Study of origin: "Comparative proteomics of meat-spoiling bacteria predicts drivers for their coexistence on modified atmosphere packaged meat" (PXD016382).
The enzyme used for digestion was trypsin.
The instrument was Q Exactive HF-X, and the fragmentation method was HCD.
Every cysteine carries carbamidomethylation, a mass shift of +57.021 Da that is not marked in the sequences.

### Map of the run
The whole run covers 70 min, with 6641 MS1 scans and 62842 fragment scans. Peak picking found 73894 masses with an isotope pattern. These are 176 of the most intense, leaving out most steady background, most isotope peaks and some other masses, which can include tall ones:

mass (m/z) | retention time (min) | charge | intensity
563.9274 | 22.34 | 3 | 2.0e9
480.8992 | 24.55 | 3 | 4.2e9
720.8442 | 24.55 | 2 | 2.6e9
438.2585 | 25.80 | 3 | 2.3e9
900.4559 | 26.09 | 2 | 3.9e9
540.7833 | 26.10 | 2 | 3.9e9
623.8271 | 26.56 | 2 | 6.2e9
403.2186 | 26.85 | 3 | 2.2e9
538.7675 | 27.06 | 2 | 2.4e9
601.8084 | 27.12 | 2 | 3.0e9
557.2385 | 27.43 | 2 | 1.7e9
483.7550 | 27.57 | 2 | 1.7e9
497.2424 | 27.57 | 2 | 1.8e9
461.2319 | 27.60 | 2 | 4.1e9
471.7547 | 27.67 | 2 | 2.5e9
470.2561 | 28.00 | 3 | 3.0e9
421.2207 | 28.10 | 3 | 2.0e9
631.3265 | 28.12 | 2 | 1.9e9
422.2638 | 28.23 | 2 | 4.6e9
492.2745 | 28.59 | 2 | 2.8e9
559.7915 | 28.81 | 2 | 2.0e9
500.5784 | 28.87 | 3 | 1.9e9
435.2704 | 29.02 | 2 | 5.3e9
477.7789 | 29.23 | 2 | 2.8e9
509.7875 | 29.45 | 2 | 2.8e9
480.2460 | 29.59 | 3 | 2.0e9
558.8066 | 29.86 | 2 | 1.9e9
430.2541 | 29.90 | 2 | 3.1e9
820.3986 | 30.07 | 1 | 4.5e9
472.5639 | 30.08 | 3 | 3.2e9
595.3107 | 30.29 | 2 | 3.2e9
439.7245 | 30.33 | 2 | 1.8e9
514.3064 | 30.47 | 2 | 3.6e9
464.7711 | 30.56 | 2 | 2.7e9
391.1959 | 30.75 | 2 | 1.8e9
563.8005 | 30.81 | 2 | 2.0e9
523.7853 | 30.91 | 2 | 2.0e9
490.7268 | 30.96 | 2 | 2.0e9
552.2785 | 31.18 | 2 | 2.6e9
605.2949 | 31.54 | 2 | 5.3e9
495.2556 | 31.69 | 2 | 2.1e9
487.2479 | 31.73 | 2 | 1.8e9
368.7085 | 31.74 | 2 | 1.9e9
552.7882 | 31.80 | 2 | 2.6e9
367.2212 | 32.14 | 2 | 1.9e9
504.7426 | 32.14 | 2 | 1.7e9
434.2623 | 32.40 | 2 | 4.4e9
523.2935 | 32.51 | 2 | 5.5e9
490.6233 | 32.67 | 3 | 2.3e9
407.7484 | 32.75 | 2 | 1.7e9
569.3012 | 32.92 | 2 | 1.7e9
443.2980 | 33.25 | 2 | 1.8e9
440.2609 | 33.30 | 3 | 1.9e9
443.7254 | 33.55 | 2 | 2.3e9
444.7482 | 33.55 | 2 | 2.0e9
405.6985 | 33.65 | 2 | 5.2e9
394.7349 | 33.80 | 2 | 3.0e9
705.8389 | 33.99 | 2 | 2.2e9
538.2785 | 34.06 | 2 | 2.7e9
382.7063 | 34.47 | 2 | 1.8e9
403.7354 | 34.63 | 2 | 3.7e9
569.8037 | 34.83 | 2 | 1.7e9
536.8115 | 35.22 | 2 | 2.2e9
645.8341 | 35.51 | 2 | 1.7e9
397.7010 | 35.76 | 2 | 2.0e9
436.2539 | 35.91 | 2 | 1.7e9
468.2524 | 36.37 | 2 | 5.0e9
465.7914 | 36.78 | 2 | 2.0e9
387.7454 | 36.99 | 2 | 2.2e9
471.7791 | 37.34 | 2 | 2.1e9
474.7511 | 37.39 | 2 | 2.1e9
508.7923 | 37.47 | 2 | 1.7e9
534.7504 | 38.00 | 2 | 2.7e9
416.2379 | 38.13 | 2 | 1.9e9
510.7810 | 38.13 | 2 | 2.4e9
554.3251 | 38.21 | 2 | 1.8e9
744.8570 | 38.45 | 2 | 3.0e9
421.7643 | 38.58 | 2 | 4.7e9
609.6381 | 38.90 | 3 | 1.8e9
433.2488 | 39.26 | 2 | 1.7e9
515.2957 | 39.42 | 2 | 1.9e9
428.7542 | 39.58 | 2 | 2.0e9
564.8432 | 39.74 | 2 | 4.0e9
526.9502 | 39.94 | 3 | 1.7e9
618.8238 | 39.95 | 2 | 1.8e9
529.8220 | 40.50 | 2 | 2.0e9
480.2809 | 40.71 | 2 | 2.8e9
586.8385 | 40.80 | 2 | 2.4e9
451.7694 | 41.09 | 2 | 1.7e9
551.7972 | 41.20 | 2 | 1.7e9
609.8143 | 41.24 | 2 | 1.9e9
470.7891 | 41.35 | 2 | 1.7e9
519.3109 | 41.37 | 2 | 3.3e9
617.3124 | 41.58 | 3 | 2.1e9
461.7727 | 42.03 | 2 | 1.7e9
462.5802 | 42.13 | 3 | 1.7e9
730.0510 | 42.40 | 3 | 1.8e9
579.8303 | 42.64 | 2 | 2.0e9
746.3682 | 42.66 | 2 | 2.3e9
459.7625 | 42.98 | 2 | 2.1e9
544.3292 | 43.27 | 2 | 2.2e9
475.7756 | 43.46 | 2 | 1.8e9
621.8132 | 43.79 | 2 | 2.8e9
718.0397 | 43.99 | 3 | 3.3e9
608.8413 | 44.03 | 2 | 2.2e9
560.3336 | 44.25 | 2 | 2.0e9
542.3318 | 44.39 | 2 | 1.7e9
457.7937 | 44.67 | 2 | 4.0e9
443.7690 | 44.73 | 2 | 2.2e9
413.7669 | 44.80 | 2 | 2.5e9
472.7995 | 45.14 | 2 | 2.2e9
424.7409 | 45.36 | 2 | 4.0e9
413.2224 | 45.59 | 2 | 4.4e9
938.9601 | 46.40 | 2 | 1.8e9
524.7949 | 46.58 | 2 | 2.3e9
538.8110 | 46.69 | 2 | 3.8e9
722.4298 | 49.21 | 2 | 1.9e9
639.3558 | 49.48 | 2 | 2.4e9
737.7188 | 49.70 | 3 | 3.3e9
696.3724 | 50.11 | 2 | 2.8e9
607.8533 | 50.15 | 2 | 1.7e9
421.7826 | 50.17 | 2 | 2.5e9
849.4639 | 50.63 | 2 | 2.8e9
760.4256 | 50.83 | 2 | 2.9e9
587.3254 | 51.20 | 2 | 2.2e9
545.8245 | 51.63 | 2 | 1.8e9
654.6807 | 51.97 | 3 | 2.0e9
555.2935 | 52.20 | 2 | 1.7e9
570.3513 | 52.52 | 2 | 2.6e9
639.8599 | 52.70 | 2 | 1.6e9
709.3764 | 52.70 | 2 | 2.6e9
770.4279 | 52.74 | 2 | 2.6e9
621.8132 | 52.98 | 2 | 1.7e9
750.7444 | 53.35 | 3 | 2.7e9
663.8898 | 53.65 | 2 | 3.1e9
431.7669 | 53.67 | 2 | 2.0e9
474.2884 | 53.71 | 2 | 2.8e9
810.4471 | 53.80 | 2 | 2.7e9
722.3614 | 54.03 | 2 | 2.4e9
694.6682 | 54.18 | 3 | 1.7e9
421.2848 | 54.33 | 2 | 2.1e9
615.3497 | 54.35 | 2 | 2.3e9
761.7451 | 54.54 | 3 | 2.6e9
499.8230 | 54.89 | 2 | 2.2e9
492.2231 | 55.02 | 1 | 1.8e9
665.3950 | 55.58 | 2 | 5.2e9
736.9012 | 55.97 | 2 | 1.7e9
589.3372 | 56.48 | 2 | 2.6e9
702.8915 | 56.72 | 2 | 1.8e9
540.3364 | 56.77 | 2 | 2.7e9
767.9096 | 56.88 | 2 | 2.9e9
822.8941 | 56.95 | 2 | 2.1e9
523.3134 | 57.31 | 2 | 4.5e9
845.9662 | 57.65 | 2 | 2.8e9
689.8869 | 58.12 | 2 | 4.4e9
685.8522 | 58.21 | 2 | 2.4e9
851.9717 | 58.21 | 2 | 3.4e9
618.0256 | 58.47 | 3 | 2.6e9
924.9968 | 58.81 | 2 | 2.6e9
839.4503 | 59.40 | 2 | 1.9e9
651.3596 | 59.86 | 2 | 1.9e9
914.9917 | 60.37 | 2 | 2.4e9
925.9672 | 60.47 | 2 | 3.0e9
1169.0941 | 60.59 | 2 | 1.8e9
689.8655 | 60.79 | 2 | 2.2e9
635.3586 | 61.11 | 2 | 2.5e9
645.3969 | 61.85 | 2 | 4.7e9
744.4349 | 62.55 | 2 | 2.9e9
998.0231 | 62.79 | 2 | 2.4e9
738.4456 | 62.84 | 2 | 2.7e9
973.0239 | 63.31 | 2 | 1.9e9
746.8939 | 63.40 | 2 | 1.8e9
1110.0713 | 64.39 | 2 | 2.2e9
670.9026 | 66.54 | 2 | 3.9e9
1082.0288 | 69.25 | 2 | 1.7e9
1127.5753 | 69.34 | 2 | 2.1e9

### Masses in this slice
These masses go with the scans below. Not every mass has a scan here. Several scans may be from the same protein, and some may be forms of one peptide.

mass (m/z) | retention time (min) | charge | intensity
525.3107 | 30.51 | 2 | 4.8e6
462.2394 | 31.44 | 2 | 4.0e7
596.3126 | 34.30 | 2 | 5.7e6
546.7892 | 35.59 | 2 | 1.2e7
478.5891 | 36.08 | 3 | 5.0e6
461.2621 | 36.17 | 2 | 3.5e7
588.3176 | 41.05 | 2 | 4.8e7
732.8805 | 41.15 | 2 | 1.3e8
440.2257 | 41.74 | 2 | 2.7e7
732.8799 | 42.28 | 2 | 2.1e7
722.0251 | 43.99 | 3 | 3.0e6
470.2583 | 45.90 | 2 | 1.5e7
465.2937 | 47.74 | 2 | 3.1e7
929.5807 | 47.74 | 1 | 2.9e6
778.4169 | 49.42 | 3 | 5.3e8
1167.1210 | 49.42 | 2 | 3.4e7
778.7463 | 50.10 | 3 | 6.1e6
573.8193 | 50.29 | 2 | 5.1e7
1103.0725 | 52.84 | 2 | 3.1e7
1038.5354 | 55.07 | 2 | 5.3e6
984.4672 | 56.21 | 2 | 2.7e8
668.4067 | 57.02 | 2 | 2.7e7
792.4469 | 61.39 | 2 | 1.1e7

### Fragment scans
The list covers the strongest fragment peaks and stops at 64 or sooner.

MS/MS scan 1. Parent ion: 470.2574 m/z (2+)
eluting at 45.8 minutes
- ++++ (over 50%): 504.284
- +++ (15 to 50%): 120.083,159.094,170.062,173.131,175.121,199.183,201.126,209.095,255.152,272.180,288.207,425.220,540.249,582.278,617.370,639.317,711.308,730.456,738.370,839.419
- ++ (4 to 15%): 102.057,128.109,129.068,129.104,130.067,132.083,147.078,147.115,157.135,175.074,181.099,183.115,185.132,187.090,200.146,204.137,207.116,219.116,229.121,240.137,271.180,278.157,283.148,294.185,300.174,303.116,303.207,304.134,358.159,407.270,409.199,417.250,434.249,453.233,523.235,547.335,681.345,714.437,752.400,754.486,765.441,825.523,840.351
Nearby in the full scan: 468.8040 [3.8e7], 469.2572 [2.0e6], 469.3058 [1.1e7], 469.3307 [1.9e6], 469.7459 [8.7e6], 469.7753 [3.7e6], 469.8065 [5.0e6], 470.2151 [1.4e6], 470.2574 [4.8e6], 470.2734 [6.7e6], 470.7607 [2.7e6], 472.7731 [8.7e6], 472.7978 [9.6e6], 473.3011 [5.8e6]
Proposed peptide: SSFAIMVGK, 90%
From: Lipid II isoglutaminyl synthase (glutamine-hydrolyzing) subunit MurT (murT, A0AAW9K1L7)
Fragment annotation:
y1 +K 147.115
y2 +G 204.137
y3 +V 303.207
y4 +M 434.249
y5 +I 547.335
y7 +FA 765.441
b2 +SS 175.074
y1-H2O 129.104
b3-H2O 304.134
a2 147.078
Imm-F 120.083

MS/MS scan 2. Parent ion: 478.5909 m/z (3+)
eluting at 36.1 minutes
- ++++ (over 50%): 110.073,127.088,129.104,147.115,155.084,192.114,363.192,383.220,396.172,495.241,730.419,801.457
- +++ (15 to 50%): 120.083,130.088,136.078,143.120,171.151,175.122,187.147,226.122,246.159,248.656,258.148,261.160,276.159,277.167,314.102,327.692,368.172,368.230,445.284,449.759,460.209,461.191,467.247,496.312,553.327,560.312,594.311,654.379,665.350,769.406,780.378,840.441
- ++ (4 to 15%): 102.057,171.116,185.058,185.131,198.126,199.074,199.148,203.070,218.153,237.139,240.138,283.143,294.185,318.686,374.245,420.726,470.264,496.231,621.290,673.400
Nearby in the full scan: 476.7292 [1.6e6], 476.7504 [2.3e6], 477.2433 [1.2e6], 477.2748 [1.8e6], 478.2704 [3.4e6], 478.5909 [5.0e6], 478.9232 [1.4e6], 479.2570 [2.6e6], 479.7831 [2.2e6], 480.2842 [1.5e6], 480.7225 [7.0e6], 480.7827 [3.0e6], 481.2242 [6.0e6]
Proposed peptide: EGVVIGGASLWMSK, 35%; else anything else, 65%
From: ABC transporter substrate-binding protein (RAK27_10765, A0AAW9JR06), if the peptide is right
Fragment annotation:
y1 +K 147.115
y1-NH3 130.088
b8-H2O 665.350
a1 102.057
a3 258.148

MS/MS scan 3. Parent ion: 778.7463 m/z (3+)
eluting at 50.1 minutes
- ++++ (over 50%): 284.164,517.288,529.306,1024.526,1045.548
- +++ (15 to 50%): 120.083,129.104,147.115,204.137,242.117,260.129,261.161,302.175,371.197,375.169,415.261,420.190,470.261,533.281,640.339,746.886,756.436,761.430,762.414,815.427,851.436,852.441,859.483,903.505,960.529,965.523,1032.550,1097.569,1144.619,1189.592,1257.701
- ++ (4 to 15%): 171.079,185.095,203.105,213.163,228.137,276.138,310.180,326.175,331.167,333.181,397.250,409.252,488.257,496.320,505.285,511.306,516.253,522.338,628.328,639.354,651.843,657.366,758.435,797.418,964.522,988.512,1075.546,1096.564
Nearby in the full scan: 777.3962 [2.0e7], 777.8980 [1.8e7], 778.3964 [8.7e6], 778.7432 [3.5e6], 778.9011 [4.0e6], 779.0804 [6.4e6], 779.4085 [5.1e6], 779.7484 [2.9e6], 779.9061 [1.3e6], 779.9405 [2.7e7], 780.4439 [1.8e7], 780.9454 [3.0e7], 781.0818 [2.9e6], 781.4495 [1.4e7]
Proposed peptide: KLVEEN(deam)TPYNIEFVQPVEGK, 90%
From: DNA-directed RNA polymerase subunit epsilon (rpoY, A0AAW9KDR6)
Fragment annotation:
y1 +K 147.115
y2 +G 204.137
y3 +E 333.181
y5 +PV 529.306
y6 +Q 657.366
y7 +V 756.436
y8 +F 903.505
y9 +E 1032.550
b7 815.427
b9 +PY 1075.546
b10 +N 1189.592
b11^2 +I 651.843
y1-H2O 129.104
y6-H2O 639.354
y6-NH3 640.339
b7-H2O 797.418
internal PVE 326.175
internal PYN 375.169
internal PYNI 488.257
Imm-F 120.083

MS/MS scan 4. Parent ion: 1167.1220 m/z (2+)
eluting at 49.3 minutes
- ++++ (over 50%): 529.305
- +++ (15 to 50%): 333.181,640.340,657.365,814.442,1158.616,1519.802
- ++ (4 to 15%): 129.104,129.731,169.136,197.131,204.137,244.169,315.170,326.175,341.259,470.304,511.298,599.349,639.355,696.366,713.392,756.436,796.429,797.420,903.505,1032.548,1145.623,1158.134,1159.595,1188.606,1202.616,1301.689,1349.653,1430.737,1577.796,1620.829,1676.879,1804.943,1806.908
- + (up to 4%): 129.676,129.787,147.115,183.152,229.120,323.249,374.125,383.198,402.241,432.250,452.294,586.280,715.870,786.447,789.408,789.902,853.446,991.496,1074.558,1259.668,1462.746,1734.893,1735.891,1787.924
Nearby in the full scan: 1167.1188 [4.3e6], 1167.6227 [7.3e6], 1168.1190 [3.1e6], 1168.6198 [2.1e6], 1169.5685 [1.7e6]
Relative to scan 3, the neutral mass is about 0.99 Da lighter. Shared peaks include that scan's y1, y2, y3, y5, y6, y7, y8 and y9. Shifted by that mass: that scan's b7 to 814.442, b9 to 1074.558, b10 to 1188.606.
Proposed peptide: KLVEENTPYNIEFVQPVEGK, 99%
From: DNA-directed RNA polymerase subunit epsilon (rpoY, A0AAW9KDR6)
Fragment annotation:
y1 +K 147.115
y2 +G 204.137
y3 +E 333.181
y4 +V 432.250
y5 +P 529.305
y6 +Q 657.365
y7 +V 756.436
y8 +F 903.505
y9 +E 1032.548
y11 +NI 1259.668
y13 +PY 1519.802
y15 +NT 1734.893
b3 +KLV 341.259
b4 +E 470.304
b5 +E 599.349
b6 +N 713.392
b7 +T 814.442
b9 +PY 1074.558
b10 +N 1188.606
b11 +I 1301.689
b12 +E 1430.737
b12^2 715.870
b13 +F 1577.796
b13^2 789.408
b14 +V 1676.879
b15 +Q 1804.943
y1-H2O 129.104
y3-H2O 315.170
y5-H2O 511.298
y6-H2O 639.355
y6-NH3 640.340
b3-H2O 323.249
b4-H2O 452.294
b6-NH3 696.366
b7-H2O 796.429
b7-NH3 797.420
b15-NH3 1787.924
a7 786.447
prec-NH3^2 1158.616
internal PV-CO 169.136
internal PV 197.131
internal VE 229.120
internal PVE 326.175
internal PVEG 383.198
y15 isotope 1735.891

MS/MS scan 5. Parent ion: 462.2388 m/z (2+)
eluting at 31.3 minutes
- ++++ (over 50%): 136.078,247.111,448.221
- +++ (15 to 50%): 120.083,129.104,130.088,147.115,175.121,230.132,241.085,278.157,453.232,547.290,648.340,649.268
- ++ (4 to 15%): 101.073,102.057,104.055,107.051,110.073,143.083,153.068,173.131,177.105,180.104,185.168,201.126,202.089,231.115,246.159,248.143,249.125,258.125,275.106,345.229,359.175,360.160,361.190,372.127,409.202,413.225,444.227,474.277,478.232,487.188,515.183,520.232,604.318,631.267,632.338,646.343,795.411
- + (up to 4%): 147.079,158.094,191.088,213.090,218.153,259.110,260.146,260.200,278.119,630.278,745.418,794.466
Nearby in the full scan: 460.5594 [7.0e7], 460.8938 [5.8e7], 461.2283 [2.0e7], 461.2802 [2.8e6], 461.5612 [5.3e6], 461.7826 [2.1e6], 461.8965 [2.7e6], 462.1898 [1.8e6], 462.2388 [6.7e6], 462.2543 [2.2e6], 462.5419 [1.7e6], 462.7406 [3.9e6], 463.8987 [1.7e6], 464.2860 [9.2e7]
Proposed peptide: QFTVSGER, 99%
From: Lipid II isoglutaminyl synthase (glutamine-hydrolyzing) subunit MurT (murT, A0AAW9K1L7)
Fragment annotation:
y1 +R 175.121
y3 +GE 361.190
y4 +S 448.221
y5 +V 547.290
y6 +T 648.340
y7 +F 795.411
y1-NH3 158.094
b2-H2O 258.125
b2-NH3 259.110
b3-H2O 359.175
b3-NH3 360.160
a1 101.073
a2 248.143
prec-H2O^2 453.232
Imm-E 102.057
Imm-F 120.083

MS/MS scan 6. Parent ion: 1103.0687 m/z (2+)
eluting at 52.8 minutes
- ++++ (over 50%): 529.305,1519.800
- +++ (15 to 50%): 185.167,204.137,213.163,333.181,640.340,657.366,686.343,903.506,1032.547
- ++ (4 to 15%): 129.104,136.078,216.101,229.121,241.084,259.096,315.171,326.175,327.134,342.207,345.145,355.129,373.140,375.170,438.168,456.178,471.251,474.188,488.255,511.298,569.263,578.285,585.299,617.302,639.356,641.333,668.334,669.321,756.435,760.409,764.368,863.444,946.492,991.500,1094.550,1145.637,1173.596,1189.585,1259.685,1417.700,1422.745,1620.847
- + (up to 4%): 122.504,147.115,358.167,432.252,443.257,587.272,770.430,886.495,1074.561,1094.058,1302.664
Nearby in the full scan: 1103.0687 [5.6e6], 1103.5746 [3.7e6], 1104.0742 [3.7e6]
Relative to scan 4, the neutral mass is about 128.11 Da lighter. Recurring here: that scan's y4, y5, y6, y7, y8, y9, y11 and y13. Shifted by that mass: scan 4's b4 to 342.207 (b3 here), b5 to 471.251 (b4 here), b6 to 585.299 (b5 here), b7 to 686.343 (b6 here), b11 to 1173.596 (b10 here).
Proposed peptide: LVEENTPYNIEFVQPVEGK, 99%
From: DNA-directed RNA polymerase subunit epsilon (rpoY, A0AAW9KDR6)
Fragment annotation:
y1 +K 147.115
y2 +G 204.137
y3 +E 333.181
y4 +V 432.252
y5 +P 529.305
y6 +Q 657.366
y7 +V 756.435
y8 +F 903.506
y9 +E 1032.547
y10 +I 1145.637
y11 +N 1259.685
y12 +Y 1422.745
y13 +P 1519.800
y13^2 760.409
y14 +T 1620.847
b2 +LV 213.163
b3 +E 342.207
b4 +E 471.251
b5 +N 585.299
b6 +T 686.343
b10 1173.596
y1-H2O 129.104
y3-H2O 315.171
y5-H2O 511.298
y6-H2O 639.356
y6-NH3 640.340
b6-H2O 668.334
b6-NH3 669.321
a2 185.167
a4 443.257
prec-H2O^2 1094.058
prec-NH3^2 1094.550
internal NT 216.101
internal VE 229.121
internal EE-H2O 241.084
internal EE 259.096
internal PVE 326.175
internal ENT-H2O 327.134
internal ENT 345.145
internal EEN-H2O 355.129
internal VEE 358.167
internal EEN 373.140
internal PYN 375.170
internal EENT 474.188
internal PYNI 488.255
internal PYNIE 617.302
internal PYNIEF 764.368
Imm-Y 136.078

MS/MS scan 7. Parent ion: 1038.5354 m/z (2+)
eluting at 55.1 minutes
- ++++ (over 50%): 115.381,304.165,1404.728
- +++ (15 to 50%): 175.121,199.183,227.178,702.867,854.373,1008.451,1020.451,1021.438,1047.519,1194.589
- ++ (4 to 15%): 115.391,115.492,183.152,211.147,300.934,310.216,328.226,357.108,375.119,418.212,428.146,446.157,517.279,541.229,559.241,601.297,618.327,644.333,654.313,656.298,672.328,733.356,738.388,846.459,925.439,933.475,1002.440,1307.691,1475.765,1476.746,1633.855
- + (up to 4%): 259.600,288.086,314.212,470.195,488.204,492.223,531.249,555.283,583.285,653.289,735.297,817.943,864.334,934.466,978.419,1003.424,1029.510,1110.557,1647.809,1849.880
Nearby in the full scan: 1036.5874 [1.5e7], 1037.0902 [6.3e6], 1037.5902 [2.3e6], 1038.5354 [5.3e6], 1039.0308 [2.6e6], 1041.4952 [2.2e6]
Proposed peptide: IISN(deam)GDAPIFNSLDTVNER, 99%
From: Lipid II isoglutaminyl synthase (glutamine-hydrolyzing) subunit MurT (murT, A0AAW9K1L7)
Fragment annotation:
y1 +R 175.121
y2 +E 304.165
y3 +N 418.212
y4 +V 517.279
y5 +T 618.327
y6 +D 733.356
y8 +SL 933.475
y9 +N 1047.519
y10 +F 1194.589
y12 +PI 1404.728
y12^2 702.867
y13 +A 1475.765
y13^2 738.388
y15 +GD 1647.809
y17 +SN(deam) 1849.880
y17^2 925.439
b2 +II 227.178
b3 +S 314.212
b7 672.328
y5-NH3 601.297
b7-H2O 654.313
a2 199.183
a7 644.333
internal PI-CO 183.152
internal PI 211.147
internal N(deam)GD 288.086
internal SN(deam)GD 375.119

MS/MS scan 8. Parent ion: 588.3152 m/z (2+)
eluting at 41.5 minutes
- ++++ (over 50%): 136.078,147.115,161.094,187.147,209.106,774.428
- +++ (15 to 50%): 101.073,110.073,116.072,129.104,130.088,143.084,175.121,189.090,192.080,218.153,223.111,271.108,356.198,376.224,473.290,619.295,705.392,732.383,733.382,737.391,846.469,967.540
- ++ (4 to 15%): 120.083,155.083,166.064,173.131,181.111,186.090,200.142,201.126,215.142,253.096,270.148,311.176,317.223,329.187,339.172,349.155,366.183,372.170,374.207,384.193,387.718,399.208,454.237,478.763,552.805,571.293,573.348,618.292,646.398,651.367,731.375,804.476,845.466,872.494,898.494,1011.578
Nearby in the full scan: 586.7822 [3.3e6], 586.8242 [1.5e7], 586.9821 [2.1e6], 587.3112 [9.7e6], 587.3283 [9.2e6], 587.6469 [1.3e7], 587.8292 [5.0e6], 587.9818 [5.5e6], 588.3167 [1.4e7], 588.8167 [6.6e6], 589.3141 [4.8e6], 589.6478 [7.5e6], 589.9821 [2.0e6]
Proposed peptide: GGSSLPGMITQK, 90%
From: Lipid II isoglutaminyl synthase (glutamine-hydrolyzing) subunit MurT (murT, A0AAW9K1L7)
Fragment annotation:
y1 +K 147.115
y3 +TQ 376.224
y7 774.428
y7^2 387.718
y1-NH3 130.088
y9-H2O^2 478.763
b4-H2O 271.108
b5-H2O 384.193

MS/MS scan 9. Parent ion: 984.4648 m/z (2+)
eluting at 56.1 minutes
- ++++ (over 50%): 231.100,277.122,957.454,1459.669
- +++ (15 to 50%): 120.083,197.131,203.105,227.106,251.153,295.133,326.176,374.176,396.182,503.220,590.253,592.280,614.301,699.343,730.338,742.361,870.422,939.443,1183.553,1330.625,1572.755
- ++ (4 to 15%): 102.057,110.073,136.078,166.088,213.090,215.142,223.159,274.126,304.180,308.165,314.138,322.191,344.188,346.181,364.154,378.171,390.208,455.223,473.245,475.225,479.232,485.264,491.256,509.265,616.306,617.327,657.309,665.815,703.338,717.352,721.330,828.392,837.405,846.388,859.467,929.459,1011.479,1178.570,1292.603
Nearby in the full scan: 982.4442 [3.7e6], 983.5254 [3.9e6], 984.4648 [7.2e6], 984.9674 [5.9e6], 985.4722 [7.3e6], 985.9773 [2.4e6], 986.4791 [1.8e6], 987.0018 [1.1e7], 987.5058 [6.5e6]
Proposed peptide: HLAYEQQSPEFEITEF, 99%
From: DNA-directed RNA polymerase subunit epsilon (rpoY, A0AAW9KDR6)
Fragment annotation:
y1 +F 166.088
y2 +E 295.133
y3 +T 396.182
y4 +I 509.265
y8 1011.479
b2 +HL 251.153
b3 +A 322.191
b5 +YE 614.301
b6 +Q 742.361
b7 +Q 870.422
b8 +S 957.454
b8^2 479.232
b10 +PE 1183.553
b10^2 592.280
b11 +F 1330.625
b11^2 665.815
b12 +E 1459.669
b12^2 730.338
b13 +I 1572.755
b14^2 +T 837.405
y2-H2O 277.122
y3-H2O 378.171
y4-H2O 491.256
b3-H2O 304.180
b8-H2O 939.443
b12-H2O^2 721.330
b14-H2O^2 828.392
a2 223.159
a8 929.459
internal IT-H2O 197.131
internal TE-CO 203.105
internal TE-H2O 213.090
internal IT 215.142
internal PE 227.106
internal TE 231.100
internal SPE 314.138
internal EIT-H2O 326.176
internal EIT 344.188
internal AYE 364.154
internal PEF 374.176
internal FEI 390.208
internal PEFE 503.220
internal PEFEI 616.306
internal PEFEIT 717.352
Imm-E 102.057
Imm-H 110.073
Imm-F 120.083
Imm-Y 136.078

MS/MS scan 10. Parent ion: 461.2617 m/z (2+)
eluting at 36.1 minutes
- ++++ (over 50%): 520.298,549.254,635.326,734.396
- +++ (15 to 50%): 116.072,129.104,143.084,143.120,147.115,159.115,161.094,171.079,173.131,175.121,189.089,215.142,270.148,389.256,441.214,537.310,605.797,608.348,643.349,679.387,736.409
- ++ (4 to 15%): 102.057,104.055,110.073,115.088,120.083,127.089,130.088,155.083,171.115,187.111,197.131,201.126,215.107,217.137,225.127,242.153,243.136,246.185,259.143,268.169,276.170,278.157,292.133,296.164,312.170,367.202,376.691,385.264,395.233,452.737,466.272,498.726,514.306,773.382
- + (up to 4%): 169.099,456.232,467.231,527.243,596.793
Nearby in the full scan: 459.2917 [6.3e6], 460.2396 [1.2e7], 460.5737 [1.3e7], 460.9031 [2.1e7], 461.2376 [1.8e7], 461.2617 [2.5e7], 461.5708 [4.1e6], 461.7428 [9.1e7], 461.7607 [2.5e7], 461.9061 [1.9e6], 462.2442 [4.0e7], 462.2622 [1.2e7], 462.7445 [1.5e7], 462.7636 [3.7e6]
Proposed peptide: ELAAAGYVK, 99%
From: Lipid II isoglutaminyl synthase (glutamine-hydrolyzing) subunit MurT (murT, A0AAW9K1L7)
Fragment annotation:
y1 +K 147.115
y2 +V 246.185
y4 +GY 466.272
y5 +A 537.310
y6 +A 608.348
y7 +A 679.387
b2 +EL 243.136
y1-H2O 129.104
y1-NH3 130.088
b2-H2O 225.127
b3-H2O 296.164
b4-H2O 367.202
a1 102.057
a2 215.142

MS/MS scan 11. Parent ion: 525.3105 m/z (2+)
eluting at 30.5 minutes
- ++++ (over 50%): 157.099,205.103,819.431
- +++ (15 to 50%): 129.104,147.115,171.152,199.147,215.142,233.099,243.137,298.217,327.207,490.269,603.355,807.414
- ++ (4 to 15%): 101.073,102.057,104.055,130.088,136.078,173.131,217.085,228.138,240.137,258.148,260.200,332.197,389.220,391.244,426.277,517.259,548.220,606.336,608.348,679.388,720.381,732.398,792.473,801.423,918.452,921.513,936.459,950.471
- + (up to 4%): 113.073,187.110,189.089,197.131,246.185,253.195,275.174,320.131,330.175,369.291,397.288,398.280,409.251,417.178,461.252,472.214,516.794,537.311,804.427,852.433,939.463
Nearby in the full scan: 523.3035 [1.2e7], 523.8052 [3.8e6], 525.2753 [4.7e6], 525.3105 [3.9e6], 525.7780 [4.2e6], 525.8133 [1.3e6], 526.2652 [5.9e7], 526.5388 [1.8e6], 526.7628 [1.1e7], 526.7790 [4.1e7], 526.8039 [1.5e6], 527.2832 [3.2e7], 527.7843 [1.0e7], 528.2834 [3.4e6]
Relative to scan 10, this peptide measures about 128.10 Da heavier. Recurring here: that scan's y1, y2, y5, y6 and y7.
Proposed peptide: KELAAAGYVK, 90%
From: Lipid II isoglutaminyl synthase (glutamine-hydrolyzing) subunit MurT (murT, A0AAW9K1L7)
Fragment annotation:
y1 +K 147.115
y2 +V 246.185
y3 +Y 409.251
y5 +AG 537.311
y6 +A 608.348
y7 +A 679.388
y8 +L 792.473
y9 +E 921.513
b2 +KE 258.148
b8 804.427
y1-H2O 129.104
y1-NH3 130.088
b2-H2O 240.137
prec-NH3^2 516.794
Imm-E 102.057
Imm-Y 136.078

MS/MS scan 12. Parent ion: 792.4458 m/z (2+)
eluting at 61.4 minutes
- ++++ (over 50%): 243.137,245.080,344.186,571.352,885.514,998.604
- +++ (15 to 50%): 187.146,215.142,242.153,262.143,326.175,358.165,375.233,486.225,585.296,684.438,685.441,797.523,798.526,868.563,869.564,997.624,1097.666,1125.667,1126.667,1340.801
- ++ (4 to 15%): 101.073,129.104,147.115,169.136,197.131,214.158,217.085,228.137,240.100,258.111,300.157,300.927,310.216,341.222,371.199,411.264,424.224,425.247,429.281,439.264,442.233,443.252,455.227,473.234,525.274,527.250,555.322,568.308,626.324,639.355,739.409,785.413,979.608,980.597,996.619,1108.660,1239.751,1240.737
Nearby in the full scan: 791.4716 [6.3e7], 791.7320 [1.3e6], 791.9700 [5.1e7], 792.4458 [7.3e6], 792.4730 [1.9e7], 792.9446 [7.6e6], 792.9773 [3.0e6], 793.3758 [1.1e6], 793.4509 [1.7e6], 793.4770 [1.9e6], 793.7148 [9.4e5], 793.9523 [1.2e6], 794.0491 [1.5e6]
Proposed peptide: DELQVLPNLSDVIK selected as M+1, 85%; else anything else, 15%
From: Lipid II isoglutaminyl synthase (glutamine-hydrolyzing) subunit MurT (murT, A0AAW9K1L7)
Fragment annotation:
y1 +K 147.115
y8 885.514
y9 +L 998.604
y10 +V 1097.666
b2 +DE 245.080
b3 +L 358.165
b4 +Q 486.225
b5 +V 585.296
y1-H2O 129.104
y9-H2O 980.597
a2 217.085
internal VLP 310.216
internal LQV 341.222
internal ELQ 371.199
internal PNLSD 527.250
internal PNLSDV 626.324
Imm-Q 101.073

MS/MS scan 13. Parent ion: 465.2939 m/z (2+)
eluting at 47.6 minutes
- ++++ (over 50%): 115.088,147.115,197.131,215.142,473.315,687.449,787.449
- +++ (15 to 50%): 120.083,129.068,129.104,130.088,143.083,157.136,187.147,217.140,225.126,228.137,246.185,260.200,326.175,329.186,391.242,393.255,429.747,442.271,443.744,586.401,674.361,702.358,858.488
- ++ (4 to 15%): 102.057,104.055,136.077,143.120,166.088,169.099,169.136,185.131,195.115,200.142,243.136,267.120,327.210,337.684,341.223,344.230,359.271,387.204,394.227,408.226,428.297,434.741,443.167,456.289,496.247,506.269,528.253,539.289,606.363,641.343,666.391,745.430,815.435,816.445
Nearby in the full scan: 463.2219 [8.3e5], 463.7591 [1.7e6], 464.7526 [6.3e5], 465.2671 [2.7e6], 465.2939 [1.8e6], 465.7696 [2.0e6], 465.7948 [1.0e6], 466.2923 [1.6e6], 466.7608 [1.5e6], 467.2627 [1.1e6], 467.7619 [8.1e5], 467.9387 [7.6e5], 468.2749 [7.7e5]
Proposed peptide: EITINLVK, 99%
From: Lipid II isoglutaminyl synthase (glutamine-hydrolyzing) subunit MurT (murT, A0AAW9K1L7)
Fragment annotation:
y1 +K 147.115
y2 +V 246.185
y3 +L 359.271
y4 +N 473.315
y5 +I 586.401
y6 +T 687.449
y6^2 344.230
b2 +EI 243.136
y1-H2O 129.104
y1-NH3 130.088
b2-H2O 225.126
b3-H2O 326.175
b6-H2O 666.391
a1 102.057
a2 215.142
prec-H2O^2 456.289
internal NLV 327.210
internal TIN 329.186
internal INL 341.223
internal ITIN 442.271

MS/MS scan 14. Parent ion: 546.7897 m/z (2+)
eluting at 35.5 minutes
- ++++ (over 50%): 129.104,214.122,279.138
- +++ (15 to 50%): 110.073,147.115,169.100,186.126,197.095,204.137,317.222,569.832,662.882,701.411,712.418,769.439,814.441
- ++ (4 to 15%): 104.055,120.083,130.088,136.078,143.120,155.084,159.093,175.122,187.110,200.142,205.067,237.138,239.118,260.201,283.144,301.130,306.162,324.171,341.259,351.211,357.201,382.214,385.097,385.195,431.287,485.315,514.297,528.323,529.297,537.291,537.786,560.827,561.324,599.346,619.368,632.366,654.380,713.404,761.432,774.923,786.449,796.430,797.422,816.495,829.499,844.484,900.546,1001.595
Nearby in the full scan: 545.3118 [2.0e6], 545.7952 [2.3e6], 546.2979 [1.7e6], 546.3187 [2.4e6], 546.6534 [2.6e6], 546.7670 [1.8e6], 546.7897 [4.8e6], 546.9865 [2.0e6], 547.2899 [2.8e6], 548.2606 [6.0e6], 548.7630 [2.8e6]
Against scan 4, the neutral mass is about 1240.66 Da lighter. Shared peaks include scan 4's b3, b5 and b7. Moved by the same mass: scan 4's y13 to 279.138 (y2 here).
Proposed peptide: KLVEENTPY, 95%
From: DNA-directed RNA polymerase subunit epsilon (rpoY, A0AAW9KDR6)
Fragment annotation:
y2 +PY 279.138
b3 +KLV 341.259
b5 +EE 599.346
b6^2 +N 357.201
b7 +T 814.441
b7-H2O 796.430
b7-NH3 797.422
a7 786.449
prec-H2O^2 537.786
Imm-Y 136.078

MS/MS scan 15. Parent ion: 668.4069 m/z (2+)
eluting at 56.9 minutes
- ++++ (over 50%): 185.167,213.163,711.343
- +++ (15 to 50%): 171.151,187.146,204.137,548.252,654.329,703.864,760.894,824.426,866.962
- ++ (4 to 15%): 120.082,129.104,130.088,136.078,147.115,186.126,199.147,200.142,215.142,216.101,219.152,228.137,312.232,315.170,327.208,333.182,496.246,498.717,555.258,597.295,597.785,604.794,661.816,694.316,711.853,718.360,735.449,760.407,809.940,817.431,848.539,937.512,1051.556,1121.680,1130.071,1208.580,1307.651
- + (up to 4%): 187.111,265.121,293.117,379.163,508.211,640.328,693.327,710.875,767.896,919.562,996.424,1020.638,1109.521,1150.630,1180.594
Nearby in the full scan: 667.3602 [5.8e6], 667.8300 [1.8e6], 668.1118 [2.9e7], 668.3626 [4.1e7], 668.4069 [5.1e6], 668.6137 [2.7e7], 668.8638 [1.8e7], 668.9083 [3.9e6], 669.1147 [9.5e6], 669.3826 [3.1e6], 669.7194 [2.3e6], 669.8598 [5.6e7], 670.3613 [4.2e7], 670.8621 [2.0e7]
Proposed peptide: TLTTALTFQVLK, 90%
From: Lipid II isoglutaminyl synthase (glutamine-hydrolyzing) subunit MurT (murT, A0AAW9K1L7)
Fragment annotation:
y1 +K 147.115
y6 735.449
y7 +L 848.539
y8 +A 919.562
y10 +TT 1121.680
b2 +TL 215.142
y1-H2O 129.104
y1-NH3 130.088
a2 187.146
Imm-F 120.082

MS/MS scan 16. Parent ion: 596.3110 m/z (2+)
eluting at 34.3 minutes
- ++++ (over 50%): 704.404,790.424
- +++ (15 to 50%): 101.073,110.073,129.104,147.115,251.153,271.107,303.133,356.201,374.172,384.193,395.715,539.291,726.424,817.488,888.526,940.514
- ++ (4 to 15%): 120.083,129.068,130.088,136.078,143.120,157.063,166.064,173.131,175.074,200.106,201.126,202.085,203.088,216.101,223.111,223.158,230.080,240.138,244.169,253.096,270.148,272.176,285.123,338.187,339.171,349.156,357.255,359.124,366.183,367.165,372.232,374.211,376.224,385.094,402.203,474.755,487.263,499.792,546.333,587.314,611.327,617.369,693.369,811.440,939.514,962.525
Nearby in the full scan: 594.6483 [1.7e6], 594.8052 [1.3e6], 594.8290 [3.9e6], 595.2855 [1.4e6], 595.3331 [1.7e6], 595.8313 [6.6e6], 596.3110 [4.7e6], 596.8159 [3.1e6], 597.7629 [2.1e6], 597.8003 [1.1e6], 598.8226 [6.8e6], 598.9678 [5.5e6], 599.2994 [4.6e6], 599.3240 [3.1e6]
Against scan 8, this peptide measures about 15.99 Da heavier. Shared peaks include scan 8's y1 and y3. Shifted by that mass, divided by the ion's charge: scan 8's y7 to 790.424, y7^2 to 395.715.
Proposed peptide: GGSSLPGM(ox)ITQK, 99%
From: Lipid II isoglutaminyl synthase (glutamine-hydrolyzing) subunit MurT (murT, A0AAW9K1L7)
Fragment annotation:
y1 +K 147.115
y3 +TQ 376.224
y6 +GM(ox)I 693.369
y7 +P 790.424
y7^2 395.715
y10^2 +SSL 539.291
b3 +GGS 202.085
b5 +SL 402.203
y1-H2O 129.104
y1-NH3 130.088
y6-H2O^2 338.187
y7-CH4SO 726.424
y9-NH3^2 487.263
b4-H2O 271.107
b5-H2O 384.193
a5 374.211
Imm-Q 101.073
Likely interfering peptide: SSQAISASQLAK, 2+, precursor 595.83. Ions: b2 175.074, b3 303.133, b4 374.172, y5 546.333, y6 617.369, y7 704.404, y8 817.488, y9 888.526

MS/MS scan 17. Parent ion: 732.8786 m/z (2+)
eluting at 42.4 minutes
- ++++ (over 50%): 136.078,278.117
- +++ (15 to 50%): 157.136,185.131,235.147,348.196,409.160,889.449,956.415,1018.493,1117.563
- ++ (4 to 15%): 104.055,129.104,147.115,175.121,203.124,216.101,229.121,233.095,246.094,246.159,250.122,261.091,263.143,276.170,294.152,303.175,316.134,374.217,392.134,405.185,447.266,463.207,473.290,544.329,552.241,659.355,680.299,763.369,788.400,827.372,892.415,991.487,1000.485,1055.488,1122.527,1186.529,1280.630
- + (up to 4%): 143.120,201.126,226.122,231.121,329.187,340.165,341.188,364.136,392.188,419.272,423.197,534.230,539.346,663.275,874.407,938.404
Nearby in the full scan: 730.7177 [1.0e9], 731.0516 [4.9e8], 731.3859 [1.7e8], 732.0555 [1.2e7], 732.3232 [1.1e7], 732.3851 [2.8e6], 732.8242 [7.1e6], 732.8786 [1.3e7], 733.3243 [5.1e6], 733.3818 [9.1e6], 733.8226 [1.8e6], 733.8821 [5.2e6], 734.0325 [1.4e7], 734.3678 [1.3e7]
Proposed peptide: ALYVETEDAVQAR, 99%
From: DNA-directed RNA polymerase subunit epsilon (rpoY, A0AAW9KDR6)
Fragment annotation:
y1 +R 175.121
y2 +A 246.159
y3 +Q 374.217
y4 +V 473.290
y5 +A 544.329
y6 +D 659.355
y7 +E 788.400
y8 +T 889.449
y9 +E 1018.493
y10 +V 1117.563
y11 +Y 1280.630
b2 +AL 185.131
b3 +Y 348.196
b4 +V 447.266
y9-H2O 1000.485
a2 157.136
a4 419.272
internal VE-CO 201.126
internal VE 229.121
internal YV-CO 235.147
internal YV 263.143
internal YVE 392.188
Imm-Y 136.078
Likely interfering peptide: YNMVEFQEEM(ox)K, 2+, precursor 732.32. Ions: y1 147.115, b2 278.117, y2 294.152, b3 409.160, y3 423.197, y4 552.241, y5 680.299, y6 827.372, y7 956.415, y8 1055.488, y9 1186.529

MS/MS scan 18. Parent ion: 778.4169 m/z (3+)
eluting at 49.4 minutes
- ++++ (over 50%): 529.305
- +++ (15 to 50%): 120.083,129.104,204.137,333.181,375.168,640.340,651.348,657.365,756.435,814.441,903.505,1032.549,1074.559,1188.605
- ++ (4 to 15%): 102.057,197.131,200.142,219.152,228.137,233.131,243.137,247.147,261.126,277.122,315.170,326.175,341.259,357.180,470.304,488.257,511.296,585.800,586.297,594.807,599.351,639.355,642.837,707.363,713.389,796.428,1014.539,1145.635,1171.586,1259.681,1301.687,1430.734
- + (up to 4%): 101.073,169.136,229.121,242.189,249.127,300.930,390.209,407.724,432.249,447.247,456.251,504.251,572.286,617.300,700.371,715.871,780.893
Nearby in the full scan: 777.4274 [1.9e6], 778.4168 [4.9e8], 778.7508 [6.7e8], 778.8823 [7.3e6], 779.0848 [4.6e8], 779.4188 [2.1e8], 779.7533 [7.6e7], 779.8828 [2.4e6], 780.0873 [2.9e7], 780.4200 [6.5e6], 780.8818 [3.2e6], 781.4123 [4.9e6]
The same neutral mass as scan 4, in a different charge state and at about the same time. Recurring here: that scan's y3, y4, y5, y6, y7, y8, y9 and y11.
Proposed peptide: KLVEENTPYNIEFVQPVEGK, 99%
From: DNA-directed RNA polymerase subunit epsilon (rpoY, A0AAW9KDR6)
Fragment annotation:
y2 +GK 204.137
y3 +E 333.181
y4 +V 432.249
y5 +P 529.305
y6 +Q 657.365
y7 +V 756.435
y8 +F 903.505
y9 +E 1032.549
y10 +I 1145.635
y11 +N 1259.681
b2 +KL 242.189
b3 +V 341.259
b4 +E 470.304
b5 +E 599.351
b6 +N 713.389
b7 +T 814.441
b7^2 407.724
b8^2 +P 456.251
b9 +Y 1074.559
b10 +N 1188.605
b10^2 594.807
b11 +I 1301.687
b11^2 651.348
b12 +E 1430.734
b12^2 715.871
y1-H2O 129.104
y3-H2O 315.170
y5-H2O 511.296
y6-H2O 639.355
y6-NH3 640.340
y9-H2O 1014.539
b7-H2O 796.428
b8-H2O^2 447.247
b10-NH3 1171.586
b10-H2O^2 585.800
b10-NH3^2 586.297
b11-NH3^2 642.837
b12-NH3^2 707.363
b13-NH3^2 780.893
internal PV-CO 169.136
internal PV 197.131
internal NI-CO 200.142
internal FV-CO 219.152
internal NI 228.137
internal VE 229.121
internal PY-CO 233.131
internal IE 243.137
internal FV 247.147
internal EF-CO 249.127
internal PY 261.126
internal EF 277.122
internal PVE 326.175
internal NIE 357.180
internal IEF 390.209
internal PYNI 488.257
internal NIEF 504.251
internal PYNIE 617.300
Imm-Q 101.073
Imm-E 102.057
Imm-F 120.083

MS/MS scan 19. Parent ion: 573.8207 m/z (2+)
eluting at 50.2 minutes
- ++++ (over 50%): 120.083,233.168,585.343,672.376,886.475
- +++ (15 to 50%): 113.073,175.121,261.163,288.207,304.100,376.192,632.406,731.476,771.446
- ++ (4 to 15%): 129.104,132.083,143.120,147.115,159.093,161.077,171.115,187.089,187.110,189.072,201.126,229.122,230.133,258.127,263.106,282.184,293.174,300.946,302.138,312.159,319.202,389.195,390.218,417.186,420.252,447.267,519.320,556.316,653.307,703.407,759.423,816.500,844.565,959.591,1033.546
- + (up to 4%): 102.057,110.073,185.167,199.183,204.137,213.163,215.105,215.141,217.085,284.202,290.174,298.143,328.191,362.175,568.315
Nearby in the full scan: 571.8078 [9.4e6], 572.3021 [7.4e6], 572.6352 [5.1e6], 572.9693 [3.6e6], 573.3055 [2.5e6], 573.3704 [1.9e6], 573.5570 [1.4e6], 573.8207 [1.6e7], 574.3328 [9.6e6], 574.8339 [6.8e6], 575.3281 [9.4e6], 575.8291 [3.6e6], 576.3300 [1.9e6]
Proposed peptide: LFDVSPAEIR, 99%
From: Lipid II isoglutaminyl synthase (glutamine-hydrolyzing) subunit MurT (murT, A0AAW9K1L7)
Fragment annotation:
y1 +R 175.121
y2 +I 288.207
y5 +PAE 585.343
y5^2 293.174
y6 +S 672.376
y7 +V 771.446
y8 +D 886.475
y9 +F 1033.546
b2 +LF 261.163
b3 +D 376.192
y5-NH3 568.315
a2 233.168
internal VS 187.110
internal DV 215.105
internal FD 263.106
internal PAE 298.143
internal DVS 302.138
internal FDV 362.175
Imm-E 102.057
Imm-F 120.083
Likely interfering peptide: GMDIVIVTTAK, 2+, precursor 574.33. Ions: y1 147.115, b2 189.072, b3 304.100, y3 319.202, b4 417.186, y4 420.252, y5 519.320, y6 632.406, y7 731.476, y8 844.565, y9 959.591

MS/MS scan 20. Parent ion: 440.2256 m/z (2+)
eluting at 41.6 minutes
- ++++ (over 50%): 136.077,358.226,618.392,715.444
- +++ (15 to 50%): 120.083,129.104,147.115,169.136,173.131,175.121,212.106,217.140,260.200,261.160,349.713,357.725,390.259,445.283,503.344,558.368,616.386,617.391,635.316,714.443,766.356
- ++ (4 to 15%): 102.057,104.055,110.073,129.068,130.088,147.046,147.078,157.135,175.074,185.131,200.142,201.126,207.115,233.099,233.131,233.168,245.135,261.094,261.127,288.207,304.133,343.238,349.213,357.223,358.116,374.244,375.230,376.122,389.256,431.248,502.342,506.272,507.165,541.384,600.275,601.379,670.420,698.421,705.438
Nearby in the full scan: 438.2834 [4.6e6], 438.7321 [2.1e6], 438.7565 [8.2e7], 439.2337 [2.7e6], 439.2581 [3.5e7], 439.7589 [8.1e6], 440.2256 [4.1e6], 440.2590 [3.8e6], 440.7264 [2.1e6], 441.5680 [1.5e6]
Proposed peptide: IMEMDIK, 99%
From: Lipid II isoglutaminyl synthase (glutamine-hydrolyzing) subunit MurT (murT, A0AAW9K1L7)
Fragment annotation:
y1 +K 147.115
y2 +I 260.200
y3 +D 375.230
y4 +M 506.272
y5 +E 635.316
y6 +M 766.356
b2 +IM 245.135
y1-H2O 129.104
y1-NH3 130.088
a2 217.140
Imm-E 102.057
Imm-M 104.055

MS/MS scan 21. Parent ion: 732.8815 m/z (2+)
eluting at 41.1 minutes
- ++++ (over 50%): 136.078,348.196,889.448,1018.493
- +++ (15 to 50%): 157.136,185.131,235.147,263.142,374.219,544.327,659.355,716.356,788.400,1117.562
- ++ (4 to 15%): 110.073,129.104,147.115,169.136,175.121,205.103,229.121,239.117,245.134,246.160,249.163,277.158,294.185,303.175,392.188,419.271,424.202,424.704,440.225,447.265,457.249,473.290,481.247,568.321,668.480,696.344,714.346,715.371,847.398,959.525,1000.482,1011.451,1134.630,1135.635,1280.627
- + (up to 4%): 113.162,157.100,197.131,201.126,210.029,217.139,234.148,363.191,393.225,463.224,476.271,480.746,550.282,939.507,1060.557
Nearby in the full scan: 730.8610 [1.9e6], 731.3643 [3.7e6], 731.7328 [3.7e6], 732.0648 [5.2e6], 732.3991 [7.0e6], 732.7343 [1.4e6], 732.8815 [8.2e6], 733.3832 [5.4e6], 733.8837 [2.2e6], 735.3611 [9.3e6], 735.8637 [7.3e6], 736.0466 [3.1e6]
The same precursor as scan 17. Shared peaks include that scan's y4, y5, y6, y7, y8, y9, y10 and y11.
Proposed peptide: ALYVETEDAVQAR, 99%
From: DNA-directed RNA polymerase subunit epsilon (rpoY, A0AAW9KDR6)
Fragment annotation:
y1 +R 175.121
y2 +A 246.160
y3 +Q 374.219
y4 +V 473.290
y5 +A 544.327
y6 +D 659.355
y7 +E 788.400
y8 +T 889.448
y9 +E 1018.493
y10 +V 1117.562
y11 +Y 1280.627
b2 +AL 185.131
b3 +Y 348.196
b4 +V 447.265
y9-H2O 1000.482
y10-H2O^2 550.282
a2 157.136
a4 419.271
internal VE-CO 201.126
internal VE 229.121
internal YV-CO 235.147
internal LY-CO 249.163
internal YV 263.142
internal LY 277.158
internal YVE 392.188
Imm-Y 136.078

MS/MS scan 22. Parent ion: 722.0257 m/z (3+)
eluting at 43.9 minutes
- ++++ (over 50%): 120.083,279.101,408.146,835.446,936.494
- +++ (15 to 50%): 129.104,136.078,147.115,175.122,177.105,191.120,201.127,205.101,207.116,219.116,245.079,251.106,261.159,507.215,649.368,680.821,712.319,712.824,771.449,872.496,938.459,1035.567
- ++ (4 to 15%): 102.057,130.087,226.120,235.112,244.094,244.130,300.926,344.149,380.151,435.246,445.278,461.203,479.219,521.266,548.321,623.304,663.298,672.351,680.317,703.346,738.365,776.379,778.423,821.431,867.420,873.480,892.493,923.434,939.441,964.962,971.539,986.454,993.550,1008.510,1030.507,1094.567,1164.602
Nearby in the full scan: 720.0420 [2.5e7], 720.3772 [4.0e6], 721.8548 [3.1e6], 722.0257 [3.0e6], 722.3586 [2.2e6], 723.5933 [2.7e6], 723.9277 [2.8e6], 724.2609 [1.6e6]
Proposed peptide: TTVNFWHSMSGVNQEALNK selected as M+1, 45%; else anything else, 55%
From: ABC transporter substrate-binding protein (RAK27_10765, A0AAW9JR06), if the peptide is right
Fragment annotation:
y1 +K 147.115
y2 +N 261.159
y4 +AL 445.278
y1-NH3 130.087
y2-NH3 244.130
y10-H2O^2 521.266
Imm-F 120.083

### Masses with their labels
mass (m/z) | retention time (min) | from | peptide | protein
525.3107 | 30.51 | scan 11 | KELAAAGYVK | murT
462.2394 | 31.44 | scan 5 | QFTVSGER | murT
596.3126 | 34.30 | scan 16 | GGSSLPGM(ox)ITQK | murT
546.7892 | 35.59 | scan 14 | KLVEENTPY | rpoY
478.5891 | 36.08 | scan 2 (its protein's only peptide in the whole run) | EGVVIGGASLWMSK (only a guess) | ABC transporter substrate-binding protein (A0AAW9JR06), if the peptide is right (rests on one peptide)
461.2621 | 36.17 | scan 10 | ELAAAGYVK | murT
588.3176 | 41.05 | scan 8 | GGSSLPGMITQK | murT
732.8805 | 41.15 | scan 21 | ALYVETEDAVQAR | rpoY
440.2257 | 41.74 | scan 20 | IMEMDIK | murT
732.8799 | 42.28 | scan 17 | ALYVETEDAVQAR | rpoY
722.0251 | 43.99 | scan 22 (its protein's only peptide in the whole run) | TTVNFWHSMSGVNQEALNK selected as M+1 (only a guess) | ABC transporter substrate-binding protein (A0AAW9JR06), if the peptide is right (rests on one peptide)
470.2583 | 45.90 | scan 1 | SSFAIMVGK | murT
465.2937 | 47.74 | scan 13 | EITINLVK | murT
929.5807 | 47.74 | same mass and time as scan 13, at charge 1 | EITINLVK | murT
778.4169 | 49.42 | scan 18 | KLVEENTPYNIEFVQPVEGK | rpoY
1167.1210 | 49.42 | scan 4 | KLVEENTPYNIEFVQPVEGK | rpoY
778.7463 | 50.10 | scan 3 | KLVEEN(deam)TPYNIEFVQPVEGK | rpoY
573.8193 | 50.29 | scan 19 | LFDVSPAEIR | murT
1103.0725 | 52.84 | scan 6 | LVEENTPYNIEFVQPVEGK | rpoY
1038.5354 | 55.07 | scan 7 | IISN(deam)GDAPIFNSLDTVNER | murT
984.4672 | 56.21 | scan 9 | HLAYEQQSPEFEITEF | rpoY
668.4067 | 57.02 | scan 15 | TLTTALTFQVLK | murT
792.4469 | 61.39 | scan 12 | DELQVLPNLSDVIK selected as M+1 | murT

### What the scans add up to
- Scans 1, 5, 7, 8, 10, 11, 12, 13, 15, 16, 19 and 20: 11 peptides of Lipid II isoglutaminyl synthase (glutamine-hydrolyzing) subunit MurT (murT, A0AAW9K1L7). These scans cover residues 5-13, 25-36, 61-72, 166-184, 286-295, 317-324, 370-384, 400-413 and 437-446 of its 449 residues.
- Scans 3, 4, 6, 9, 14, 17, 18 and 21: 5 peptides of DNA-directed RNA polymerase subunit epsilon (rpoY, A0AAW9KDR6). These scans cover residues 22-70 of its 70 residues.